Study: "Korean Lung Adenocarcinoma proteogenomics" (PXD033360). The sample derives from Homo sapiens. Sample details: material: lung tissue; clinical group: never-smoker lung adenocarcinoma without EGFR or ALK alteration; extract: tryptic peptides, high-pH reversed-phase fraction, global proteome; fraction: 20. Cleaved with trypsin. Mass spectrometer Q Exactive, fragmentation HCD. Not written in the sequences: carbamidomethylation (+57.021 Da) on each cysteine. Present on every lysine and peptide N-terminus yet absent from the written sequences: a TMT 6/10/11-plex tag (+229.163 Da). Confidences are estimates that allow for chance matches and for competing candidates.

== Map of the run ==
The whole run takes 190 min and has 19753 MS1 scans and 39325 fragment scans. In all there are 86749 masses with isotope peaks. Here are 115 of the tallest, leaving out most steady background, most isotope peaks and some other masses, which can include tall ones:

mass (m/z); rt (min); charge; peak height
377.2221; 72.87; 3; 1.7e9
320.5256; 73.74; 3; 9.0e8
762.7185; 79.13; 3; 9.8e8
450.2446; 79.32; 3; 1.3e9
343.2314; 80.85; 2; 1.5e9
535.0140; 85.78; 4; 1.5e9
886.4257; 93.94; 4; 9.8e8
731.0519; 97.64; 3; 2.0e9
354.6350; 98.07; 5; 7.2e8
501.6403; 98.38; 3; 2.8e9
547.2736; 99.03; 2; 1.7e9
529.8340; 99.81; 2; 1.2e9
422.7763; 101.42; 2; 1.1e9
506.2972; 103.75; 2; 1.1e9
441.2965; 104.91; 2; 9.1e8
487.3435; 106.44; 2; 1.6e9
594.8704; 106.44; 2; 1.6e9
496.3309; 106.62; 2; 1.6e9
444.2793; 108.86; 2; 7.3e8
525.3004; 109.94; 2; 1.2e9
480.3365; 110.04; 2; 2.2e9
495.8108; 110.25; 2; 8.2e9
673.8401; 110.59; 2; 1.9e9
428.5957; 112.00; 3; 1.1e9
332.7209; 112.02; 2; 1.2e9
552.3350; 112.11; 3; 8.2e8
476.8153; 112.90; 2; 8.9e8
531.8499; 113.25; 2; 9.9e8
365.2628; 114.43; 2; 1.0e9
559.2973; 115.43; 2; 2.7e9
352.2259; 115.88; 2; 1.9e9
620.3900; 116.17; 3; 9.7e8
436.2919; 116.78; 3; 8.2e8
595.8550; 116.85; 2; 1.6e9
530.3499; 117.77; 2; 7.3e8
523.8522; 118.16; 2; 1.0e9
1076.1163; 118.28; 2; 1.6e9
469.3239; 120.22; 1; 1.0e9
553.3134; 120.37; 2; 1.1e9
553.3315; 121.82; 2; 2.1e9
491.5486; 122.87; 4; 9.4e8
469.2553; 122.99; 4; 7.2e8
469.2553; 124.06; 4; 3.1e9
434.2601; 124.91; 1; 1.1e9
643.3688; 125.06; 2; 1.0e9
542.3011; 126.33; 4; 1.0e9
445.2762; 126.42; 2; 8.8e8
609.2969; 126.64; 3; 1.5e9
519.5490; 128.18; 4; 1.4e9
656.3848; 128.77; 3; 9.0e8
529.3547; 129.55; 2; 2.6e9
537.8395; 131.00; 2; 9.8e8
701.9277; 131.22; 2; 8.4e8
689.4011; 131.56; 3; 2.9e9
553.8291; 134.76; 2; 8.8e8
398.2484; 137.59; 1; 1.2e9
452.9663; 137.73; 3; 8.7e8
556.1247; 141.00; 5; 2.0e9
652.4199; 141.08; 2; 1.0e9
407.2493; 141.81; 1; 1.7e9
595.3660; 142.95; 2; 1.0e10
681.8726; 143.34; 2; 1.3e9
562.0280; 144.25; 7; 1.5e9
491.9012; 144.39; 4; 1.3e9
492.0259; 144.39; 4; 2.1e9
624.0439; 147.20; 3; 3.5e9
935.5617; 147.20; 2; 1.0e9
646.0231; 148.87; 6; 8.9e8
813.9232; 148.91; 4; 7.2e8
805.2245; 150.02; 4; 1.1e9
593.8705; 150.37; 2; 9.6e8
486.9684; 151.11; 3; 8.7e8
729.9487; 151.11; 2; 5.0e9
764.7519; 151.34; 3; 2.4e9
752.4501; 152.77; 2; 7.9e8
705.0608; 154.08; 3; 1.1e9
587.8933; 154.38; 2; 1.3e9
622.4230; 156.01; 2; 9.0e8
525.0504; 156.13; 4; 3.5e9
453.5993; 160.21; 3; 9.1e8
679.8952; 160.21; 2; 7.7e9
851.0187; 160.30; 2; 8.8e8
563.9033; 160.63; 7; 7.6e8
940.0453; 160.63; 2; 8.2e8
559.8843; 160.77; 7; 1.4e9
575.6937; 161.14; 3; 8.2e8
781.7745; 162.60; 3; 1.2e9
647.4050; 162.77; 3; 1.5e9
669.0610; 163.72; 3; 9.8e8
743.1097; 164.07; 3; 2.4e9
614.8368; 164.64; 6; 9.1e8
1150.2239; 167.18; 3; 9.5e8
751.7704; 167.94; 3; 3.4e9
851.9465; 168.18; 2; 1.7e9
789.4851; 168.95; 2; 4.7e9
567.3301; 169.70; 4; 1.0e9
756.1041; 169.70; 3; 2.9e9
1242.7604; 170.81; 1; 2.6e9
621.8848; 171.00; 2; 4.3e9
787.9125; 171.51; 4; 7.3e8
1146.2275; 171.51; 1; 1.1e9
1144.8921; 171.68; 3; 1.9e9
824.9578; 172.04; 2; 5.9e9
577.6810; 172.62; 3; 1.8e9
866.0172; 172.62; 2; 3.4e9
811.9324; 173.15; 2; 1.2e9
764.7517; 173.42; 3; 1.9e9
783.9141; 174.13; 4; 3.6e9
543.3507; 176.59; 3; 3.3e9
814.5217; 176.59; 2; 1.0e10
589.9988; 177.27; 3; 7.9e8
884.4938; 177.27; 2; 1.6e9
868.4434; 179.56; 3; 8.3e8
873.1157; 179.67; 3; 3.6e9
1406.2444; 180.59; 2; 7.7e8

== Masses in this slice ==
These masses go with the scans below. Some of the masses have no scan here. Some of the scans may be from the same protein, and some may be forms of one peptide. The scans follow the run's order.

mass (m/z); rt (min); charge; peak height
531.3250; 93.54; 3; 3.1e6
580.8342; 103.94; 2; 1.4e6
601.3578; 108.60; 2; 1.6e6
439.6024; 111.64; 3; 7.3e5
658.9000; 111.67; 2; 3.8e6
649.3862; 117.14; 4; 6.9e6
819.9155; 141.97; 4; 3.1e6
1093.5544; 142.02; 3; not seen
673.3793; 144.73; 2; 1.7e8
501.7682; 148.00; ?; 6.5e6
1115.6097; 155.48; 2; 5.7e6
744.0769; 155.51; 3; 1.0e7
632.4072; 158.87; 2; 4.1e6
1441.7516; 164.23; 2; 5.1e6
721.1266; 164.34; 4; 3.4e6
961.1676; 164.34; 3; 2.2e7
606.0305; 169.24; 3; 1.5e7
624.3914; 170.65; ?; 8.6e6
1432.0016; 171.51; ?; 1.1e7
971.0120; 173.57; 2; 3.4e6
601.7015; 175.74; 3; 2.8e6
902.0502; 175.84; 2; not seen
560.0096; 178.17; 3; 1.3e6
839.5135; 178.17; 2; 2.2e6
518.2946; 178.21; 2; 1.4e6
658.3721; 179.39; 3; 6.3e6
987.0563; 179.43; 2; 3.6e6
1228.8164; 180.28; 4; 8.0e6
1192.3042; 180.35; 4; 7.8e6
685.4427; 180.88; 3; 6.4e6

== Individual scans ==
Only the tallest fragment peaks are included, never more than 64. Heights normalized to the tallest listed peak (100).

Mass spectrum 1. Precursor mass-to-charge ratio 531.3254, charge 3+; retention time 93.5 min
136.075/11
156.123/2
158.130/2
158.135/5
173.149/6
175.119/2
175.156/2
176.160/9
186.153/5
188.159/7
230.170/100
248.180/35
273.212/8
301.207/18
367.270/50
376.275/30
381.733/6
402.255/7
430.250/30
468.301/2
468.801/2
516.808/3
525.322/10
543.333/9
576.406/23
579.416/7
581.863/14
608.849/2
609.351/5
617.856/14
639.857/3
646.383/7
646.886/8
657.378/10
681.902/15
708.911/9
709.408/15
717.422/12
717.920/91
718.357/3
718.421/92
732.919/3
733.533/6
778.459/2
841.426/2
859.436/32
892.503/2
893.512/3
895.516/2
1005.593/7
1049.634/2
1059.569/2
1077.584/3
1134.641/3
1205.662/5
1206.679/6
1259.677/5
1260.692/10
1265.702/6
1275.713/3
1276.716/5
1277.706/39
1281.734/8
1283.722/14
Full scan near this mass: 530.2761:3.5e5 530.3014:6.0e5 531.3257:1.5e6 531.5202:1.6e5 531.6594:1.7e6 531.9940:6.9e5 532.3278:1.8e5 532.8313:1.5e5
Possible identities:
#1 AELNSDKK (0.99)
From: AP-1 complex subunit beta-1 (AP1B1, Q10567)
Explained peaks: {"230.170": "tag ion", "273.212": "a1", "301.207": "b1", "367.270": "y2++", "376.275": "y1", "402.255": "a2", "430.250": "b2", "468.301": "y4++", "468.801": "y4++ isotope", "516.808": "y5-NH3++", "525.322": "y5++", "543.333": "b3", "581.863": "y6++", "608.849": "b7++", "646.383": "y7++", "646.886": "y7++ isotope", "657.378": "b4", "733.533": "y2", "841.426": "b6-H2O", "859.436": "b6", "1049.634": "y5"}

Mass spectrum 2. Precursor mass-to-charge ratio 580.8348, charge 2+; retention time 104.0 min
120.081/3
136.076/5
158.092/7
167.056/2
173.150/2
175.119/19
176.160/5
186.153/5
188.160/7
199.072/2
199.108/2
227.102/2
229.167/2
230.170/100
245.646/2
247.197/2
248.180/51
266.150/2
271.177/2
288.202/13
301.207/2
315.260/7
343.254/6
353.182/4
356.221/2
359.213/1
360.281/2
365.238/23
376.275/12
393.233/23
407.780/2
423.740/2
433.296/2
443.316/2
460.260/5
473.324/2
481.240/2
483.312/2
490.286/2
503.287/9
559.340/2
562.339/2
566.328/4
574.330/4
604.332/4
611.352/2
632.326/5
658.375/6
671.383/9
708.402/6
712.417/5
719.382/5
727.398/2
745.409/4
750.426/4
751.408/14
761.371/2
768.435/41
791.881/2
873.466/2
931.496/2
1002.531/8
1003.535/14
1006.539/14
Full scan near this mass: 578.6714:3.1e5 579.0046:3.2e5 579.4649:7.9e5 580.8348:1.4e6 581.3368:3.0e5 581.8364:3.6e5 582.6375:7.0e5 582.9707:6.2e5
Possible identities:
#1 YPPASQLR (0.99)
From: Carboxypeptidase D (CPD, O75976)
Explained peaks: {"136.076": "Imm-Y", "158.092": "y1-NH3", "175.119": "y1", "230.170": "tag ion", "266.150": "PPA internal", "271.177": "y2-NH3", "288.202": "y2", "353.182": "PPAS internal", "365.238": "a1", "393.233": "b1", "481.240": "PPASQ internal", "490.286": "b2", "559.340": "a3", "574.330": "y5", "658.375": "b4", "671.383": "y6", "727.398": "b5-H2O", "745.409": "b5", "750.426": "y7-H2O", "751.408": "y7-NH3", "768.435": "y7", "873.466": "b6"}

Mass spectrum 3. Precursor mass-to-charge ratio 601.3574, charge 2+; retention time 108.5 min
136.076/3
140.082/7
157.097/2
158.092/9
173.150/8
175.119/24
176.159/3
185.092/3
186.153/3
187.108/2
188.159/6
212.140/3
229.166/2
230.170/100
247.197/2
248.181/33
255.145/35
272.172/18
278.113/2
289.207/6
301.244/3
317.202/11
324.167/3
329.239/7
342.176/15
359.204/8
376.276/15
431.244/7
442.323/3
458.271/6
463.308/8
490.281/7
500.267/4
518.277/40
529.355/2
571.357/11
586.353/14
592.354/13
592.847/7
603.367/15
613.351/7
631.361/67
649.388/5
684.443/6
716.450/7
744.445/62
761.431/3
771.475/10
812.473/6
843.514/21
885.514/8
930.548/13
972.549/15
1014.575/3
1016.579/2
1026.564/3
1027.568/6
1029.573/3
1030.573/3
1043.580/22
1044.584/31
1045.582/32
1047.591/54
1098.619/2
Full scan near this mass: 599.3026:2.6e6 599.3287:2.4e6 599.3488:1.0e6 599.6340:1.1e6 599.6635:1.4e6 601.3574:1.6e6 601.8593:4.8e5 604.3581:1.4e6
Possible identities:
#1 SNSIIVSPR (0.99)
From: DNA excision repair protein ERCC-1 (ERCC1, P07992)
Explained peaks: {"157.097": "SP-CO internal", "158.092": "y1-NH3", "175.119": "y1", "185.092": "SP internal", "187.108": "VS internal", "230.170": "tag ion", "255.145": "y2-NH3", "272.172": "y2", "289.207": "a1", "317.202": "b1", "342.176": "y3-NH3", "359.204": "y3", "431.244": "b2", "458.271": "y4", "490.281": "a3", "500.267": "b3-H2O", "518.277": "b3", "571.357": "y5", "592.354": "precursor-H2O++", "592.847": "precursor-NH3++", "603.367": "a4", "613.351": "b4-H2O", "631.361": "b4", "684.443": "y6", "716.450": "a5", "744.445": "b5", "771.475": "y7", "843.514": "b6", "885.514": "y8", "930.548": "b7"}

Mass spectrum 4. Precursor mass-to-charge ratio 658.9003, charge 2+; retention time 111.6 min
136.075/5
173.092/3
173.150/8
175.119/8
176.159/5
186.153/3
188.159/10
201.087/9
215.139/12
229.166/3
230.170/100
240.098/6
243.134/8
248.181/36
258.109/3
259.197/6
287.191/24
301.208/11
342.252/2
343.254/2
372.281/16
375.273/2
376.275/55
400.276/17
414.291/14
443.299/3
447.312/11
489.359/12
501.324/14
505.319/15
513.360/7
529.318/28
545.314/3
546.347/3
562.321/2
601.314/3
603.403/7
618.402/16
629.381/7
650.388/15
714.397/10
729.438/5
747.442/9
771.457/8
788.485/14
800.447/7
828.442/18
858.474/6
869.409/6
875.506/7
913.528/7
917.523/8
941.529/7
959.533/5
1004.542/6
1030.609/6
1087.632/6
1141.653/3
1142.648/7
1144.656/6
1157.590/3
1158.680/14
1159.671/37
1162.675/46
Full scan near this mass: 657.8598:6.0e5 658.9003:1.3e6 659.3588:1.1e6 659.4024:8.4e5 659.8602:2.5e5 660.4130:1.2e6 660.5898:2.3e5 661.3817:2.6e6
Possible identities:
#1 GLEQGNLK (0.99)
From: Ubiquitin carboxyl-terminal hydrolase 16 (USP16, Q9Y5T5)
Explained peaks: {"230.170": "tag ion", "259.197": "a1", "287.191": "b1", "372.281": "a2", "376.275": "y1", "400.276": "b2", "489.359": "y2", "501.324": "a3", "529.318": "b3", "603.403": "y3", "650.388": "precursor-NH3++", "714.397": "b5", "771.457": "y5-NH3", "788.485": "y5", "800.447": "a6", "828.442": "b6", "913.528": "a7", "917.523": "y6", "941.529": "b7", "1030.609": "y7"}

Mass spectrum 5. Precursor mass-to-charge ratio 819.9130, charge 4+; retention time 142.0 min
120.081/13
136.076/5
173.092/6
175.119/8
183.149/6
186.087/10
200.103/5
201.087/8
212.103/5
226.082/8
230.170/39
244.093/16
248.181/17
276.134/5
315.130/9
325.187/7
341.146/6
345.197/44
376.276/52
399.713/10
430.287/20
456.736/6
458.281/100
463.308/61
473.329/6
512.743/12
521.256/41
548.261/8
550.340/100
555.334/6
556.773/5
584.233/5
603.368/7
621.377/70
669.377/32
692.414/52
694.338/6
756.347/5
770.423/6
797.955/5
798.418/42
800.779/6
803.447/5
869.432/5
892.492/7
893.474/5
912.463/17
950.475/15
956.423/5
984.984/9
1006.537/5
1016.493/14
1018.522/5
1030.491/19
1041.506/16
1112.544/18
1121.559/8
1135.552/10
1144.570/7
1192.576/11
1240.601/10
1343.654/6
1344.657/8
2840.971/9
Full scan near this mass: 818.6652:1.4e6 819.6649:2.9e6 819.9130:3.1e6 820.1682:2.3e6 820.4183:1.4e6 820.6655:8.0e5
Possible identities:
#1 DIPNENEAQFQIRDCPLNAEAASSK picked at isotope +1 (0.99)
From: AP-1 complex subunit beta-1 (AP1B1, Q10567)
Explained peaks: {"120.081": "Imm-F", "173.092": "EA-CO internal", "186.087": "NA internal", "200.103": "AQ internal", "201.087": "EA internal", "212.103": "PN internal", "226.082": "NE-H2O internal", "230.170": "tag ion", "244.093": "NE internal", "276.134": "QF internal", "315.130": "NEA internal", "325.187": "IPN internal", "341.146": "PNE internal", "345.197": "b1", "376.276": "y1", "430.287": "a2", "458.281": "b2", "463.308": "y2", "550.340": "y3", "555.334": "b3", "584.233": "PNENE internal", "603.368": "y4-H2O", "621.377": "y4", "669.377": "b4", "692.414": "y5", "770.423": "a5", "798.418": "b5", "803.447": "y6-H2O", "892.492": "y7", "912.463": "b6", "950.475": "b14++", "1006.537": "y8", "1018.522": "y16++", "1030.491": "b15++", "1041.506": "b7", "1112.544": "b8", "1135.552": "b17++", "1192.576": "b18++", "1240.601": "b9"}

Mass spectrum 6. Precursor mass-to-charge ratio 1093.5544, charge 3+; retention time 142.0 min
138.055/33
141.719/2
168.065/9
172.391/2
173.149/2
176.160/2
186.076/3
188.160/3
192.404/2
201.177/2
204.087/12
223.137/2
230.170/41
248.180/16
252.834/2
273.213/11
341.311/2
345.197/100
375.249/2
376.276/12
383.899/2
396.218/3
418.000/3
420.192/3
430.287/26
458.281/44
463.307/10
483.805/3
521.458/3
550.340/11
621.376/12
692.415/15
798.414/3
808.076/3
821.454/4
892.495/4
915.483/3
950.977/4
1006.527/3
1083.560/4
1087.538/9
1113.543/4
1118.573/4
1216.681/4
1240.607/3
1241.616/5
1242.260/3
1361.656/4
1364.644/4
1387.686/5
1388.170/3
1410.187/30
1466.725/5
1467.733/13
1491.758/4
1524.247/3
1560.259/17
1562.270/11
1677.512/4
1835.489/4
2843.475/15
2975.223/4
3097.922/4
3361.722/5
Possible identities:
#1 DIPNENEAQFQ(deam)IRDCPLNAEAASSK picked at isotope +2 (0.80)
From: AP-1 complex subunit beta-1 (AP1B1, Q10567), if the peptide is right
Explained peaks: {"230.170": "tag ion", "345.197": "b1", "376.276": "y1", "430.287": "a2", "458.281": "b2", "463.307": "y2", "550.340": "y3", "621.376": "y4", "692.415": "y5", "798.414": "b5", "821.454": "y6", "892.495": "y7", "950.977": "b14++", "1006.527": "y8", "1118.573": "y18++", "1216.681": "y10", "1240.607": "b9", "1241.616": "b9 isotope", "1361.656": "y22++", "1387.686": "b10", "1410.187": "y23++", "1466.725": "y24++", "1491.758": "y12"}

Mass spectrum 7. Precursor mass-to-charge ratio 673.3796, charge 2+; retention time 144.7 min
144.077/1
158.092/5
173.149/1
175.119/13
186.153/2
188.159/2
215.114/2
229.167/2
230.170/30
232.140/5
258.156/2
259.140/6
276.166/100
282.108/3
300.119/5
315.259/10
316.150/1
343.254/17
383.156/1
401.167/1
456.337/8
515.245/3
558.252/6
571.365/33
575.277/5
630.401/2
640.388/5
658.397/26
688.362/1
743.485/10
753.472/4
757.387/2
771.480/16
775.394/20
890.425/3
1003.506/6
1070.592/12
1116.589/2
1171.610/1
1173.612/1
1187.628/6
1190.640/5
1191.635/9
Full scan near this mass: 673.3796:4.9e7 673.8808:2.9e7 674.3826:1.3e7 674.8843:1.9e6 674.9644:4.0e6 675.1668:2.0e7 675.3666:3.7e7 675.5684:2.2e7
Possible identities:
#1 LLDSLPSDTR (0.99)
From: Plasma protease C1 inhibitor (SERPING1, P05155)
Explained peaks: {"158.092": "y1-NH3", "175.119": "y1", "230.170": "tag ion", "258.156": "y2-H2O", "259.140": "y2-NH3", "276.166": "y2", "282.108": "PSD-H2O internal", "300.119": "PSD internal", "315.259": "a1", "316.150": "LDS internal", "343.254": "b1", "401.167": "PSDT internal", "456.337": "b2", "558.252": "y5-NH3", "571.365": "b3", "575.277": "y5", "630.401": "a4", "640.388": "b4-H2O", "658.397": "b4", "688.362": "y6", "743.485": "a5", "753.472": "b5-H2O", "757.387": "y7-H2O", "771.480": "b5", "775.394": "y7", "890.425": "y8", "1003.506": "y9", "1070.592": "b8"}

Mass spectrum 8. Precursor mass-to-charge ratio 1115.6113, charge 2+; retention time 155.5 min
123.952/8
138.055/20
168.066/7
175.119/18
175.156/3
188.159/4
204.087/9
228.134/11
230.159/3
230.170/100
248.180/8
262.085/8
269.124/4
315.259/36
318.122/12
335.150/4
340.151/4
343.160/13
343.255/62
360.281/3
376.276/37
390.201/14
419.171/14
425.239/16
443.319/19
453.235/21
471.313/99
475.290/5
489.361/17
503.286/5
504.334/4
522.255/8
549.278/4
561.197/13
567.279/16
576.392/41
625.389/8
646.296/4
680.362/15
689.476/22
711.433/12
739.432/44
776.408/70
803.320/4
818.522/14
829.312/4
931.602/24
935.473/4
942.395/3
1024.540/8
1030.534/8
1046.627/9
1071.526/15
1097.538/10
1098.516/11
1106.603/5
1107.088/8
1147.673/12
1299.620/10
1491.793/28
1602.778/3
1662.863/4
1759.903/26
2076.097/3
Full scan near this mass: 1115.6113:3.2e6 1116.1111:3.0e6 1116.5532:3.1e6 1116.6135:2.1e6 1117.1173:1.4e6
Possible identities:
#1 IQPGNPSCTDLELSLK (0.99)
From: AP-1 complex subunit beta-1 (AP1B1, Q10567)
Explained peaks: {"230.170": "tag ion", "262.085": "CT internal", "269.124": "PGN internal", "315.259": "a1", "343.255": "b1", "376.276": "y1", "443.319": "a2", "471.313": "b2", "489.361": "y2", "561.197": "PSCTD internal", "576.392": "y3", "625.389": "b4", "689.476": "y4", "711.433": "a5", "739.432": "b5", "818.522": "y5", "931.602": "y6", "1046.627": "y7", "1106.603": "precursor-H2O++", "1147.673": "y8", "1299.620": "b10", "1491.793": "y11", "1662.863": "y13", "1759.903": "y14"}

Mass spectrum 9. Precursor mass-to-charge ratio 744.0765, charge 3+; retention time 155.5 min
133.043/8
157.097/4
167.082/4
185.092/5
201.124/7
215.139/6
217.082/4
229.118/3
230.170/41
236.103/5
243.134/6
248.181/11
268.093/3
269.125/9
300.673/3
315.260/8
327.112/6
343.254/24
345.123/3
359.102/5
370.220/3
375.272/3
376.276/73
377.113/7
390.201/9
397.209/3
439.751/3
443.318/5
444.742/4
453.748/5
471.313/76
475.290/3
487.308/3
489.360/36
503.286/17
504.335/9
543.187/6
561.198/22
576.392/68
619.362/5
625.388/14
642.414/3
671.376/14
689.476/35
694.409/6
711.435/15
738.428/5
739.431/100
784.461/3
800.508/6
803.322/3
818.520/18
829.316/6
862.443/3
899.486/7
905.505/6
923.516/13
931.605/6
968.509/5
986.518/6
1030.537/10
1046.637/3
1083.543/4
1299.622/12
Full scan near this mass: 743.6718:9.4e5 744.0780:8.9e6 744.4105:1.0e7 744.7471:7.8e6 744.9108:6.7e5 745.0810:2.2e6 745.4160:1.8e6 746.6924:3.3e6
The same neutral mass as scan 8, in a different charge state and at about the same time. Shared peaks include scan 8's b10, y1, y2, y3, y4, y5, y6 and y7.
Possible identities:
#1 IQPGNPSCTDLELSLK (0.99)
From: AP-1 complex subunit beta-1 (AP1B1, Q10567)
Explained peaks: {"133.043": "Imm-C(cam)", "157.097": "PS-CO internal", "167.082": "PS-H2O internal", "185.092": "PS internal", "201.124": "LS internal", "215.139": "LE-CO internal", "217.082": "TD internal", "229.118": "DL internal", "230.170": "tag ion", "243.134": "LE internal", "269.125": "PGN internal", "315.260": "a1", "327.112": "PSC-H2O internal", "343.254": "b1", "345.123": "PSC internal", "359.102": "CTD-H2O internal", "376.276": "y1", "377.113": "CTD internal", "443.318": "a2", "471.313": "b2", "489.360": "y2", "561.198": "PSCTD internal", "576.392": "y3", "625.388": "b4", "689.476": "y4", "711.435": "a5", "739.431": "b5", "800.508": "y5-H2O", "818.520": "y5", "905.505": "b7-H2O", "923.516": "b7", "931.605": "y6", "1046.637": "y7", "1083.543": "b8", "1299.622": "b10"}

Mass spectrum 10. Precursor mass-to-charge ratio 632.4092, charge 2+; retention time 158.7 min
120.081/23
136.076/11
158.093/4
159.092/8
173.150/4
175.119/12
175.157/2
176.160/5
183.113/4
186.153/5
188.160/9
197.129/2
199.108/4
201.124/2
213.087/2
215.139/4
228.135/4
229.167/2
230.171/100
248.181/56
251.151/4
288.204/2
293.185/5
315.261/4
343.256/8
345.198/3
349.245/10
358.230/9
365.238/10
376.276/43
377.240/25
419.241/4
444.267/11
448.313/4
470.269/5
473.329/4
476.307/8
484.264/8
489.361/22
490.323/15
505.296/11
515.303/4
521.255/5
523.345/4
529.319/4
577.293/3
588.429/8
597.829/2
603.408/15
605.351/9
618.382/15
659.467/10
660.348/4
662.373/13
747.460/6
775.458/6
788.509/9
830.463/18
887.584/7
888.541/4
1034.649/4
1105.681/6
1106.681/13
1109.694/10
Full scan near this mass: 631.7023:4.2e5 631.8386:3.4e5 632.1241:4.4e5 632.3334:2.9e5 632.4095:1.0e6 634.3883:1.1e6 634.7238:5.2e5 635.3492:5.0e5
Possible identities:
#1 FVEGLLK (0.99)
From: DENN domain-containing protein 5A (DENND5A, Q6IQ26) (or a close relative)
Explained peaks: {"120.081": "Imm-F", "230.171": "tag ion", "349.245": "a1", "376.276": "y1", "377.240": "b1", "448.313": "a2", "476.307": "b2", "489.361": "y2", "605.351": "b3", "659.467": "y4", "662.373": "b4", "747.460": "a5", "775.458": "b5", "788.509": "y5", "887.584": "y6", "888.541": "b6"}

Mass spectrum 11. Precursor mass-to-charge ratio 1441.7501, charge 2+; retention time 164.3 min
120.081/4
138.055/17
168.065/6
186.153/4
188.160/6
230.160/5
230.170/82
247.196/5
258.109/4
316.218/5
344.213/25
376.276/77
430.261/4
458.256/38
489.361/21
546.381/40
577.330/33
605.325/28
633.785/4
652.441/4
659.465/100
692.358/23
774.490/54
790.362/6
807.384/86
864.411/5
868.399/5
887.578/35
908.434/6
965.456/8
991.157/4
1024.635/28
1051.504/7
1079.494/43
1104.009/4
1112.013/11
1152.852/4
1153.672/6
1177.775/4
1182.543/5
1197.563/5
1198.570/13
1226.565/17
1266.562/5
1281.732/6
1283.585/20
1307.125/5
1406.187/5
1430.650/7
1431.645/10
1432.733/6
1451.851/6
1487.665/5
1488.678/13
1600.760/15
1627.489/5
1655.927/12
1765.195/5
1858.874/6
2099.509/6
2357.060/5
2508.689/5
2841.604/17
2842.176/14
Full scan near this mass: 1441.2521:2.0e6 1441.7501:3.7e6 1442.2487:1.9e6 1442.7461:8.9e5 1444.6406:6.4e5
Possible identities:
#1 NNFSDTGNFGFGIQEHIDLGIK picked at isotope +1 (0.99)
From: Large ribosomal subunit protein uL5 (RPL11, P62913)
Explained peaks: {"120.081": "Imm-F", "230.170": "tag ion", "258.109": "QE internal", "316.218": "a1", "344.213": "b1", "376.276": "y1", "430.261": "a2", "458.256": "b2", "489.361": "y2", "546.381": "y3", "577.330": "a3", "605.325": "b3", "659.465": "y4", "692.358": "b4", "774.490": "y5", "790.362": "b5-NH3", "807.384": "b5", "887.578": "y6", "908.434": "b6", "965.456": "b7", "1024.635": "y7", "1051.504": "a8", "1079.494": "b8", "1112.013": "b18++", "1153.672": "y8", "1198.570": "a9", "1226.565": "b9", "1266.562": "b10-NH3", "1281.732": "y9", "1283.585": "b10", "1430.650": "b11", "1431.645": "b11 isotope", "1432.733": "precursor-NH3++", "1451.851": "y11", "1487.665": "b12", "1488.678": "b12 isotope", "1600.760": "b13", "1655.927": "y13"}

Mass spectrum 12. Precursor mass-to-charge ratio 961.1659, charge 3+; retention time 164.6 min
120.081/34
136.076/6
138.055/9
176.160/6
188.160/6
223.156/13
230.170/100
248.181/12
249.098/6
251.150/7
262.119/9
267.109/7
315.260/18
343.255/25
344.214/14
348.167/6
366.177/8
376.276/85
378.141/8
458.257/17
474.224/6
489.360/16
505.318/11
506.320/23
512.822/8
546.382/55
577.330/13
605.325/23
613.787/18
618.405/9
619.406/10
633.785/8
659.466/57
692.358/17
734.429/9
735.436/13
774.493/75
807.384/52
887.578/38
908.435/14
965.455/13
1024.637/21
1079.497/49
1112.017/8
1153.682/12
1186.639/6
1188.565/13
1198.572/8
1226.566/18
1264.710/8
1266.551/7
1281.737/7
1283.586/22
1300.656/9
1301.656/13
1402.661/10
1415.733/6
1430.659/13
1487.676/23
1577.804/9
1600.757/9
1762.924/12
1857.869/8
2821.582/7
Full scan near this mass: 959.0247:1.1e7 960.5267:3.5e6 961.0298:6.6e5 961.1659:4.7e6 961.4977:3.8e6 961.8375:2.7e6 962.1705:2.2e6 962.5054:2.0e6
Possible identities:
#1 NNFSDTGNFGFGIQEHIDLGIK (0.99)
From: Large ribosomal subunit protein uL5 (RPL11, P62913)
Explained peaks: {"120.081": "Imm-F", "223.156": "HI-CO internal", "230.170": "tag ion", "249.098": "EH-H2O internal", "251.150": "HI internal", "262.119": "NF internal", "267.109": "EH internal", "344.214": "b1", "366.177": "HID internal", "376.276": "y1", "458.257": "b2", "489.360": "y2", "512.822": "y7++", "546.382": "y3", "577.330": "a3", "605.325": "b3", "659.466": "y4", "692.358": "b4", "774.493": "y5", "807.384": "b5", "887.578": "y6", "908.435": "b6", "965.455": "b7", "1024.637": "y7", "1079.497": "b8", "1112.017": "b18++", "1153.682": "y8", "1188.565": "b20-NH3++", "1198.572": "a9", "1226.566": "b9", "1264.710": "y9-NH3", "1266.551": "b10-NH3", "1281.737": "y9", "1283.586": "b10", "1402.661": "a11", "1430.659": "b11", "1487.676": "b12", "1600.757": "b13", "1857.869": "b15"}

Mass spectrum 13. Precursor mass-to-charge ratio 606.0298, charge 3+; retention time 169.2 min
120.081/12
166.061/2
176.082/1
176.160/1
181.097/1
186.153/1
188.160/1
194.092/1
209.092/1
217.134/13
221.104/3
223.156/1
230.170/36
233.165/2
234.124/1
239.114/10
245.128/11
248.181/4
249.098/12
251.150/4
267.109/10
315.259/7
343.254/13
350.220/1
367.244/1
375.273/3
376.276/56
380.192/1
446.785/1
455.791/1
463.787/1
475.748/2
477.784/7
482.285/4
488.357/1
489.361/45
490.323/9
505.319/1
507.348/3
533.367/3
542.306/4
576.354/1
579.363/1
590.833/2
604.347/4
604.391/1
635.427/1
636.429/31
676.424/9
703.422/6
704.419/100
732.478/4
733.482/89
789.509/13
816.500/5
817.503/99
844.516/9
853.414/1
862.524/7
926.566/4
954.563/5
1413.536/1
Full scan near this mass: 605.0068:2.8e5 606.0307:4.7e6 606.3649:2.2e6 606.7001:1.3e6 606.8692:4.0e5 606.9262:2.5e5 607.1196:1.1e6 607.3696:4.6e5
Possible identities:
#1 LFDVLHEPFLK (0.99)
From: DNA excision repair protein ERCC-1 (ERCC1, P07992)
Explained peaks: {"120.081": "Imm-F", "217.134": "PF-CO internal", "223.156": "LH-CO internal", "230.170": "tag ion", "239.114": "HE-CO internal", "245.128": "PF internal", "249.098": "HE-H2O internal", "251.150": "LH internal", "267.109": "HE internal", "315.259": "a1", "343.254": "b1", "350.220": "VLH internal", "367.244": "y4++", "376.276": "y1", "380.192": "LHE internal", "477.784": "b6++", "489.361": "y2", "490.323": "b2", "542.306": "b7++", "590.833": "b8++", "636.429": "y3", "676.424": "a4", "704.419": "b4", "733.482": "y4", "789.509": "a5", "817.503": "b5", "844.516": "y5-H2O", "862.524": "y5", "926.566": "a6", "954.563": "b6"}

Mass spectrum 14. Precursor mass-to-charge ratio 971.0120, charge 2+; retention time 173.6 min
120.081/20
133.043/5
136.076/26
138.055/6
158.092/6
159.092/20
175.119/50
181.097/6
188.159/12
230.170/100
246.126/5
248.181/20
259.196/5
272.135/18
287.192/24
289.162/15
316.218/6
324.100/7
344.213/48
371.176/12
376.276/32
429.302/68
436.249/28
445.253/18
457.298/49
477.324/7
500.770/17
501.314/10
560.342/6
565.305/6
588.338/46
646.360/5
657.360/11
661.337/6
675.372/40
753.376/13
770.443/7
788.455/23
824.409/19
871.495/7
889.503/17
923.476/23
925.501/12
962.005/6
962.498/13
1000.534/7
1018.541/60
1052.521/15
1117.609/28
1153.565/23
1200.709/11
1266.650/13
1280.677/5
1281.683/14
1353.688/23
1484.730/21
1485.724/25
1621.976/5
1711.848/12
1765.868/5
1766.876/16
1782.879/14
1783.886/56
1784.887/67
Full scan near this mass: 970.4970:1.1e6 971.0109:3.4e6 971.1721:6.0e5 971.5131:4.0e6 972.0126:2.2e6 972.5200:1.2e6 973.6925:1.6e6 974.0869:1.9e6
Possible identities:
#1 GGIMSLTEVYCLVNR (0.99)
From: Vacuolar protein-sorting-associated protein 36 (VPS36, Q86VN1)
Explained peaks: {"133.043": "Imm-C(cam)", "136.076": "Imm-Y", "158.092": "y1-NH3", "175.119": "y1", "230.170": "tag ion", "259.196": "a1", "272.135": "y2-NH3", "287.192": "b1", "289.162": "y2", "316.218": "a2", "324.100": "YC internal", "344.213": "b2", "429.302": "a3", "457.298": "b3", "501.314": "y4", "560.342": "a4", "588.338": "b4", "657.360": "b5-H2O", "675.372": "b5", "770.443": "b6-H2O", "788.455": "b6", "824.409": "y6", "871.495": "b7-H2O", "889.503": "b7", "923.476": "y7", "962.005": "precursor-H2O++", "962.498": "precursor-NH3++", "1000.534": "b8-H2O", "1018.541": "b8", "1052.521": "y8", "1117.609": "b9", "1153.565": "y9", "1266.650": "y10", "1280.677": "b10", "1353.688": "y11", "1484.730": "y12", "1485.724": "y12 isotope"}

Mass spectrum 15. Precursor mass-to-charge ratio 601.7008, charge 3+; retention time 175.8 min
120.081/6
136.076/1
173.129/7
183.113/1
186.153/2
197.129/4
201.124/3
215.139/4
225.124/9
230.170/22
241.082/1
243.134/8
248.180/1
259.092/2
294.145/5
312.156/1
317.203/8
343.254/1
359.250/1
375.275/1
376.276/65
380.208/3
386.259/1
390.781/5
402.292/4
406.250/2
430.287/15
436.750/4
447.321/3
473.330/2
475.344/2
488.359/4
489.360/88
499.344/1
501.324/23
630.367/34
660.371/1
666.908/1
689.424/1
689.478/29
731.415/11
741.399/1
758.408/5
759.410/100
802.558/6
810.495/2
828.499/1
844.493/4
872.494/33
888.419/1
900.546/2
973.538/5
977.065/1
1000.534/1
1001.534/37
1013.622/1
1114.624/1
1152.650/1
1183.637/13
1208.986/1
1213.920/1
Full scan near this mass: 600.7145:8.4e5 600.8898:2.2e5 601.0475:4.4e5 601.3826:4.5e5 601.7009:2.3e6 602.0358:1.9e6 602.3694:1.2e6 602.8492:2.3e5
Possible identities:
#1 SIAEELELSILK (0.99)
From: Alpha-catulin (CTNNAL1, Q9UBT7)
Explained peaks: {"173.129": "LS-CO internal", "183.113": "LS-H2O internal", "201.124": "LS internal", "215.139": "EL-CO internal", "225.124": "EL-H2O internal", "230.170": "tag ion", "241.082": "EE-H2O internal", "243.134": "EL internal", "259.092": "EE internal", "317.203": "b1", "359.250": "y1-NH3", "376.276": "y1", "402.292": "a2", "430.287": "b2", "473.330": "a3", "489.360": "y2", "501.324": "b3", "630.367": "b4", "689.478": "y4", "731.415": "a5", "741.399": "b5-H2O", "759.410": "b5", "802.558": "y5", "844.493": "a6", "872.494": "b6", "973.538": "a7", "1001.534": "b7", "1114.624": "b8", "1183.637": "b9-H2O"}

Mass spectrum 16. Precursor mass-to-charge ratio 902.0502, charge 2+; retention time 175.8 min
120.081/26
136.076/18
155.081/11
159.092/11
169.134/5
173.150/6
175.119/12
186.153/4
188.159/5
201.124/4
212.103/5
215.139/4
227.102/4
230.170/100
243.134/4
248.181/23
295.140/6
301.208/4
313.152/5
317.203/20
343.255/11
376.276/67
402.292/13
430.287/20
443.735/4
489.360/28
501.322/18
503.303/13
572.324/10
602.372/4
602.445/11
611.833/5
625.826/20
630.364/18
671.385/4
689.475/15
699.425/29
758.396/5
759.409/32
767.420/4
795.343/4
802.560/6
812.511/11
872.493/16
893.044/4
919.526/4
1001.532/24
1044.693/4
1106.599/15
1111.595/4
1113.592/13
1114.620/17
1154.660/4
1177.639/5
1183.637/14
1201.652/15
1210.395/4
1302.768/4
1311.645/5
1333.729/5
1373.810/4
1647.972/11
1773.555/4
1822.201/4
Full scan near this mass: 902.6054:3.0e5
Same neutral mass as scan 15, at another charge and at about the same time. The peaks in common include that scan's b5, b6, b7, b8, y1, y2, y4 and y5.
Possible identities:
#1 SIAEELELSILK (0.99)
From: Alpha-catulin (CTNNAL1, Q9UBT7)
Explained peaks: {"201.124": "LS internal", "215.139": "EL-CO internal", "230.170": "tag ion", "243.134": "EL internal", "317.203": "b1", "376.276": "y1", "402.292": "a2", "430.287": "b2", "489.360": "y2", "501.322": "b3", "602.372": "a4", "602.445": "y3", "630.364": "b4", "689.475": "y4", "759.409": "b5", "802.560": "y5", "872.493": "b6", "893.044": "precursor-H2O++", "1001.532": "b7", "1044.693": "y7", "1114.620": "b8", "1183.637": "b9-H2O", "1201.652": "b9", "1302.768": "y9", "1373.810": "y10"}

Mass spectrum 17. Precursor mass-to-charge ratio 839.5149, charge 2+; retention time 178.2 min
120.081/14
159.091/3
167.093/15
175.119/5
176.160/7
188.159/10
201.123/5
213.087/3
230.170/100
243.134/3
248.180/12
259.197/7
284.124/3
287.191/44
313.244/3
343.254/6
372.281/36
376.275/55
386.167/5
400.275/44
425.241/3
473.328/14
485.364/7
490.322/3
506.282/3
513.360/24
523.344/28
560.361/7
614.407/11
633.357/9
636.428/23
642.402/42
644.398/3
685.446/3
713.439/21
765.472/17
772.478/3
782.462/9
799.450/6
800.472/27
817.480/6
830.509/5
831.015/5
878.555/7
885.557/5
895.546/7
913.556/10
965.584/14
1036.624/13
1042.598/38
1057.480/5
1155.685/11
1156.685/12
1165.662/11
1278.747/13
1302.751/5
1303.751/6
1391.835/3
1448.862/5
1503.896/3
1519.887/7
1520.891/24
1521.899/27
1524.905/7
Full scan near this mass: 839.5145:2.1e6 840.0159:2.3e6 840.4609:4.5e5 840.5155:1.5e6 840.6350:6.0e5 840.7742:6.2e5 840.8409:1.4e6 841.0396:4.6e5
Possible identities:
#1 GILEASLELFK (0.99)
From: Transient receptor potential cation channel subfamily V member 2 (TRPV2, Q9Y5S1)
Explained peaks: {"120.081": "Imm-F", "201.123": "SL internal", "230.170": "tag ion", "243.134": "LE internal", "259.197": "a1", "287.191": "b1", "372.281": "a2", "376.275": "y1", "400.275": "b2", "485.364": "a3", "513.360": "b3", "523.344": "y2", "614.407": "a4", "636.428": "y3", "642.402": "b4", "685.446": "a5", "713.439": "b5", "765.472": "y4", "772.478": "a6", "782.462": "b6-H2O", "800.472": "b6", "830.509": "precursor-H2O++", "831.015": "precursor-H2O++ isotope", "878.555": "y5", "885.557": "a7", "895.546": "b7-H2O", "913.556": "b7", "965.584": "y6", "1036.624": "y7", "1042.598": "b8", "1155.685": "b9", "1156.685": "b9 isotope", "1165.662": "y8", "1278.747": "y9", "1302.751": "b10", "1303.751": "b10 isotope", "1391.835": "y10"}

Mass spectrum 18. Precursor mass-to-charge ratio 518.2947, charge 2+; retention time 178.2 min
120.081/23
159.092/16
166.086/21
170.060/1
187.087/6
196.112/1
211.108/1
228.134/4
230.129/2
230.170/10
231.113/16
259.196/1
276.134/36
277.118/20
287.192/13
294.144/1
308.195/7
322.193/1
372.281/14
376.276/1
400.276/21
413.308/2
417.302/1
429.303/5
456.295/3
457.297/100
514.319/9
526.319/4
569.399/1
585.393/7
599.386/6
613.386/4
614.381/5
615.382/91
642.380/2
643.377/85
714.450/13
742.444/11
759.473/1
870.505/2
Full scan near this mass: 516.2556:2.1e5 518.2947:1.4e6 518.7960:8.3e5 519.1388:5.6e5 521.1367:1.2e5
Possible identities:
#1 GLGWVQF (0.99)
From: SRA stem-loop-interacting RNA-binding protein, mitochondrial (SLIRP, Q9GZT3)
Explained peaks: {"120.081": "Imm-F", "159.092": "Imm-W", "166.086": "y1", "228.134": "VQ internal", "230.170": "tag ion", "259.196": "a1", "276.134": "y2-H2O", "277.118": "y2-NH3", "287.192": "b1", "294.144": "y2", "372.281": "a2", "400.276": "b2", "429.303": "a3", "457.297": "b3", "615.382": "a4", "643.377": "b4", "714.450": "a5", "742.444": "b5", "870.505": "b6"}

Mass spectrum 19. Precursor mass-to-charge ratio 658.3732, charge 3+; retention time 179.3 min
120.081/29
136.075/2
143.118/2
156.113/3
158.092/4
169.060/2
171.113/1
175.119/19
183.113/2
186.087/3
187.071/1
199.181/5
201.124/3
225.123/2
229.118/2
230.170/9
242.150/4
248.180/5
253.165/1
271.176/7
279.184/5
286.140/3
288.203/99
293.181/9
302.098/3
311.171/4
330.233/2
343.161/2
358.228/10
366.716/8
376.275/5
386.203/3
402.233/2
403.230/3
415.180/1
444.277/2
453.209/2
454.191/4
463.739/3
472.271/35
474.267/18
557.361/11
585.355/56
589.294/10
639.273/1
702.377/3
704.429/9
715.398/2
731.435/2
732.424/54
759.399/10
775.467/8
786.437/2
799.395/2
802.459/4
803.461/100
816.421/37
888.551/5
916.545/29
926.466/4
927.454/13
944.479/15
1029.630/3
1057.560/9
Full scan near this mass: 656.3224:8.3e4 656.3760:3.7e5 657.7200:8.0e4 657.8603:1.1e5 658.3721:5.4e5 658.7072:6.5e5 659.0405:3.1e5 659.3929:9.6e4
Possible identities:
#1 QNLFAIIQGGLDADLR (0.99)
From: Queuine tRNA-ribosyltransferase catalytic subunit 1 (QTRT1, Q9BXR0)
Explained peaks: {"120.081": "Imm-F", "143.118": "GL-CO internal", "158.092": "y1-NH3", "171.113": "GL internal", "175.119": "y1", "186.087": "QG internal", "187.071": "DA internal", "201.124": "LD-CO internal", "229.118": "LD internal", "230.170": "tag ion", "242.150": "IQ internal", "271.176": "y2-NH3", "286.140": "GLD internal", "288.203": "y2", "302.098": "DAD internal", "330.233": "a1", "343.161": "GGLD internal", "358.228": "b1", "386.203": "y3-NH3", "403.230": "y3", "415.180": "LDAD internal", "444.277": "a2", "463.739": "y9-H2O++", "472.271": "b2", "474.267": "y4", "557.361": "a3", "585.355": "b3", "589.294": "y5", "702.377": "y6", "704.429": "a4", "715.398": "b4-NH3", "732.424": "b4", "759.399": "y7", "775.467": "a5", "786.437": "b5-NH3", "799.395": "y8-NH3", "803.461": "b5", "816.421": "y8", "888.551": "a6", "916.545": "b6", "926.466": "y9-H2O", "927.454": "y9-NH3", "944.479": "y9", "1029.630": "b7", "1057.560": "y10"}

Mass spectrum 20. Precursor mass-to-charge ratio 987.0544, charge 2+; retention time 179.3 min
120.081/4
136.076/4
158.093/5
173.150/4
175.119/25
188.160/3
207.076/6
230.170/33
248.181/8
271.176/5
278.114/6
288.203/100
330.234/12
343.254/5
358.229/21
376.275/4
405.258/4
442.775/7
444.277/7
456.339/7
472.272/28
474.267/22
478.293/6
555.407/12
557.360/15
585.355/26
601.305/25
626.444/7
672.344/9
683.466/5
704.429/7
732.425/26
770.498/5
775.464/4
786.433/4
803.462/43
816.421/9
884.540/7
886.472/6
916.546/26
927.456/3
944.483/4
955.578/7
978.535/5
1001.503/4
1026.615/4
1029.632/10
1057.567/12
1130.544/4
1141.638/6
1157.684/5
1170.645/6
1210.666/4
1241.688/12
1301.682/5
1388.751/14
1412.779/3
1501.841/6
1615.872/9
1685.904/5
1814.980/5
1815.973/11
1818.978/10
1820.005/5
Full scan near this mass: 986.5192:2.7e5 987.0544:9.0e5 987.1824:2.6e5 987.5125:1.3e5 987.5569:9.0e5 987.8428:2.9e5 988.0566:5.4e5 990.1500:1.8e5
Same neutral mass as scan 19, in a different charge state and at about the same time. The peaks in common include that scan's b6, b7, y1, y2, y4, y8, y9 and y10.
Possible identities:
#1 QNLFAIIQGGLDADLR (0.99)
From: Queuine tRNA-ribosyltransferase catalytic subunit 1 (QTRT1, Q9BXR0)
Explained peaks: {"120.081": "Imm-F", "158.093": "y1-NH3", "175.119": "y1", "230.170": "tag ion", "271.176": "y2-NH3", "288.203": "y2", "330.234": "a1", "358.229": "b1", "444.277": "a2", "472.272": "b2", "474.267": "y4", "557.360": "a3", "585.355": "b3", "704.429": "a4", "732.425": "b4", "775.464": "a5", "786.433": "b5-NH3", "803.462": "b5", "816.421": "y8", "916.546": "b6", "927.456": "y9-NH3", "944.483": "y9", "978.535": "precursor-NH3++", "1029.632": "b7", "1057.567": "y10", "1157.684": "b8", "1170.645": "y11", "1241.688": "y12", "1388.751": "y13", "1501.841": "y14", "1615.872": "y15", "1685.904": "b14"}

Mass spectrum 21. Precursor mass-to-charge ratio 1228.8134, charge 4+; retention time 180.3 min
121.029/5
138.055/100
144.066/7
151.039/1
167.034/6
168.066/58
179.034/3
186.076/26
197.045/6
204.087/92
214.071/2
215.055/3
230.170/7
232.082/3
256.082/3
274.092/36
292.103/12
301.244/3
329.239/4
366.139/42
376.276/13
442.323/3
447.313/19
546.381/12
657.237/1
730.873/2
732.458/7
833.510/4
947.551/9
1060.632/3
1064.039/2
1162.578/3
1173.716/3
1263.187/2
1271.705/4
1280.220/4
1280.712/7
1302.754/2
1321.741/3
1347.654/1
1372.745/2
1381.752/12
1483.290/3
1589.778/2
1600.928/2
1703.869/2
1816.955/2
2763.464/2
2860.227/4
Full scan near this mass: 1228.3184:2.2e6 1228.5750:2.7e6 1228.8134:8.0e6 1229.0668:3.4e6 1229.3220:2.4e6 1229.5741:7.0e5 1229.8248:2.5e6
Possible identities:
#1 VLSNNSDANLELINTWVAK, glycosylated (about 2353 Da of glycan, composition uncertain) (0.90)
From: Plasma protease C1 inhibitor (SERPING1, P05155)
Explained peaks: {"138.055": "oxonium HexNAc fragment", "144.066": "oxonium HexNAc fragment", "168.066": "oxonium HexNAc-2H2O", "186.076": "oxonium HexNAc-H2O", "204.087": "oxonium HexNAc", "230.170": "tag ion", "301.244": "a1", "329.239": "b1", "366.139": "oxonium HexHexNAc", "376.276": "y1", "442.323": "b2", "447.313": "y2", "546.381": "y3", "732.458": "y4", "833.510": "y5", "947.551": "y6", "1060.632": "y7", "1173.716": "y8", "1280.220": "Y0++", "1280.712": "Y0++ isotope", "1302.754": "y9", "1381.752": "Y1++", "1483.290": "Y2++", "1600.928": "y12"}

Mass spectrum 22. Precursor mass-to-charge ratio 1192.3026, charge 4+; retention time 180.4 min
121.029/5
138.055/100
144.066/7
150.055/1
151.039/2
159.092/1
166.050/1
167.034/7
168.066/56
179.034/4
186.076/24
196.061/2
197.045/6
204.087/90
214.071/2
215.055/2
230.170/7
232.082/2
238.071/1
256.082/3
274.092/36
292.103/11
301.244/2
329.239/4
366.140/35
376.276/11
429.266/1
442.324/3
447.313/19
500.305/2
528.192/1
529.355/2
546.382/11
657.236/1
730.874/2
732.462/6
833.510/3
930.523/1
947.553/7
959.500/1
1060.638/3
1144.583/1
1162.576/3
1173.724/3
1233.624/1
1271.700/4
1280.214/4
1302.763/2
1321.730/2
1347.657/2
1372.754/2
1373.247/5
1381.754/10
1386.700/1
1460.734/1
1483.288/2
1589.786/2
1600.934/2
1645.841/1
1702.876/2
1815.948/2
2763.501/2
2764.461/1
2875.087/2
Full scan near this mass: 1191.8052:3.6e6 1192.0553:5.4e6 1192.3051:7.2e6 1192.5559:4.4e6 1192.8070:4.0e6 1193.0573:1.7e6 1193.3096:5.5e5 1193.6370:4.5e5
Possible identities:
#1 VLSN(HexNAc4Hex5NeuAc2)NSDANLELINTWVAK picked at isotope +2 (0.90)
From: Plasma protease C1 inhibitor (SERPING1, P05155)
Explained peaks: {"138.055": "oxonium HexNAc fragment", "144.066": "oxonium HexNAc fragment", "159.092": "Imm-W", "168.066": "oxonium HexNAc-2H2O", "186.076": "oxonium HexNAc-H2O", "204.087": "oxonium HexNAc", "230.170": "tag ion", "274.092": "oxonium NeuAc-H2O", "292.103": "oxonium NeuAc", "301.244": "a1", "329.239": "b1", "366.140": "oxonium HexHexNAc", "376.276": "y1", "442.324": "b2", "447.313": "y2", "528.192": "oxonium Hex2HexNAc", "529.355": "b3", "546.382": "y3", "657.236": "oxonium HexHexNAcNeuAc", "732.462": "y4", "833.510": "y5", "930.523": "y6-NH3", "947.553": "y6", "959.500": "b7", "1060.638": "y7", "1144.583": "b9", "1173.724": "y8", "1280.214": "Y0++", "1302.763": "y9", "1381.754": "Y1++", "1386.700": "b11", "1483.288": "Y2++", "1600.934": "y12"}

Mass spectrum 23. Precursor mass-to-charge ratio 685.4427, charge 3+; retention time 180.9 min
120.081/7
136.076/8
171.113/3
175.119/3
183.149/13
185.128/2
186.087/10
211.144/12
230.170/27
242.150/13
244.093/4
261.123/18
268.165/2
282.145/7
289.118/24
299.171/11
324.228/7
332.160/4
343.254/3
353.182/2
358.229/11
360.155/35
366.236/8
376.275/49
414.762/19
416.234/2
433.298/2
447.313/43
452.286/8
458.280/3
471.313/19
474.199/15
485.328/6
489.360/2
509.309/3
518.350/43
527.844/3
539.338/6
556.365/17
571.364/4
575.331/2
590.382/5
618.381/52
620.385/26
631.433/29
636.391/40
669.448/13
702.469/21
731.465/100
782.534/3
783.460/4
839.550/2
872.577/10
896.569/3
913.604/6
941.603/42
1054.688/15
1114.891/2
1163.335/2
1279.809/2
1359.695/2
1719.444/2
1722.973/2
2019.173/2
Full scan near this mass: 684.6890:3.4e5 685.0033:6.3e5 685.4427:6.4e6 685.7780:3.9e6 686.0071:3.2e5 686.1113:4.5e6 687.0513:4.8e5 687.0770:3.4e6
Possible identities:
#1 QIFIPILQGLALAAK (0.99)
From: Ubiquitin conjugation factor E4 B (UBE4B, O95155)
Explained peaks: {"120.081": "Imm-F", "171.113": "GL internal", "183.149": "IP-CO internal", "185.128": "LA internal", "186.087": "QG internal", "211.144": "IP internal", "230.170": "tag ion", "242.150": "LQ internal", "299.171": "LQG internal", "324.228": "IPI internal", "358.229": "b1", "376.275": "y1", "447.313": "y2", "452.286": "PILQ internal", "471.313": "b2", "509.309": "PILQG internal", "518.350": "y3", "590.382": "a3", "618.381": "b3", "631.433": "y4", "702.469": "y5", "731.465": "b4", "872.577": "y7", "913.604": "a6", "941.603": "b6", "1054.688": "b7"}

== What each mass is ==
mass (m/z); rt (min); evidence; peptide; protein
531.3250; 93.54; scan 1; AELNSDKK; AP1B1
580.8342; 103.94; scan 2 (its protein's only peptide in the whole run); YPPASQLR; CPD (rests on one peptide)
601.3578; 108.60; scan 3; SNSIIVSPR; ERCC1
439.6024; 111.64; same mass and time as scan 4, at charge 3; GLEQGNLK; USP16
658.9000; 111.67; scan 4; GLEQGNLK; USP16
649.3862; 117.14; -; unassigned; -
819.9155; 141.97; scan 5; DIPNENEAQFQIRDCPLNAEAASSK picked at isotope +1; AP1B1
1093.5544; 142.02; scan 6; DIPNENEAQFQ(deam)IRDCPLNAEAASSK picked at isotope +2 (uncertain); AP1B1, if the peptide is right
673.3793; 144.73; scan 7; LLDSLPSDTR; SERPING1
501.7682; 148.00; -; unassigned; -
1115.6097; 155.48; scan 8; IQPGNPSCTDLELSLK; AP1B1
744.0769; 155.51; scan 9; IQPGNPSCTDLELSLK; AP1B1
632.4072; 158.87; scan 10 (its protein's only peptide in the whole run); FVEGLLK; DENND5A (or a close relative) (rests on one peptide)
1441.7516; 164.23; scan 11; NNFSDTGNFGFGIQEHIDLGIK picked at isotope +1; RPL11
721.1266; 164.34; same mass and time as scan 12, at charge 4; NNFSDTGNFGFGIQEHIDLGIK; RPL11
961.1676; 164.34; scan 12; NNFSDTGNFGFGIQEHIDLGIK; RPL11
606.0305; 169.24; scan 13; LFDVLHEPFLK; ERCC1
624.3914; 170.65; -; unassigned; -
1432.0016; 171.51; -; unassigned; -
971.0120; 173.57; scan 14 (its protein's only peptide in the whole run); GGIMSLTEVYCLVNR; VPS36 (rests on one peptide)
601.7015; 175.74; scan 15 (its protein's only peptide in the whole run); SIAEELELSILK; CTNNAL1 (rests on one peptide)
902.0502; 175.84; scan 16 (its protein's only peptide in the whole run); SIAEELELSILK; CTNNAL1 (rests on one peptide)
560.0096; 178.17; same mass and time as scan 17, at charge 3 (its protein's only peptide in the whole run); GILEASLELFK; TRPV2 (rests on one peptide)
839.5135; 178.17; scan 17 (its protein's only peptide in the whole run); GILEASLELFK; TRPV2 (rests on one peptide)
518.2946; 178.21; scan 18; GLGWVQF; SLIRP
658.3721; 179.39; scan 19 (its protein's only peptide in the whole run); QNLFAIIQGGLDADLR; QTRT1 (rests on one peptide)
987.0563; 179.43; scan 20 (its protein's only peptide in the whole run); QNLFAIIQGGLDADLR; QTRT1 (rests on one peptide)
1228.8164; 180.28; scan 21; VLSNNSDANLELINTWVAK, glycosylated (about 2353 Da of glycan, composition uncertain); SERPING1
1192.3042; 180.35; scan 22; VLSN(HexNAc4Hex5NeuAc2)NSDANLELINTWVAK picked at isotope +2; SERPING1
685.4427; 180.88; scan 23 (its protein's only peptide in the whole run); QIFIPILQGLALAAK; UBE4B (rests on one peptide)

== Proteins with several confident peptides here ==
- Scans 1, 5, 8 and 9: 3 peptides of AP-1 complex subunit beta-1 (AP1B1, Q10567). These scans cover residues 20-27, 852-876 and 914-929 of its 949 residues. Scan 6 may belong here too.
- Scans 3 and 13: 2 peptides of DNA excision repair protein ERCC-1 (ERCC1, P07992). These scans cover residues 98-106 and 285-295 of its 297 residues.
- Scans 7, 21 and 22: 2 peptides of Plasma protease C1 inhibitor (SERPING1, P05155). These scans cover residues 250-268 and 277-286 of its 500 residues.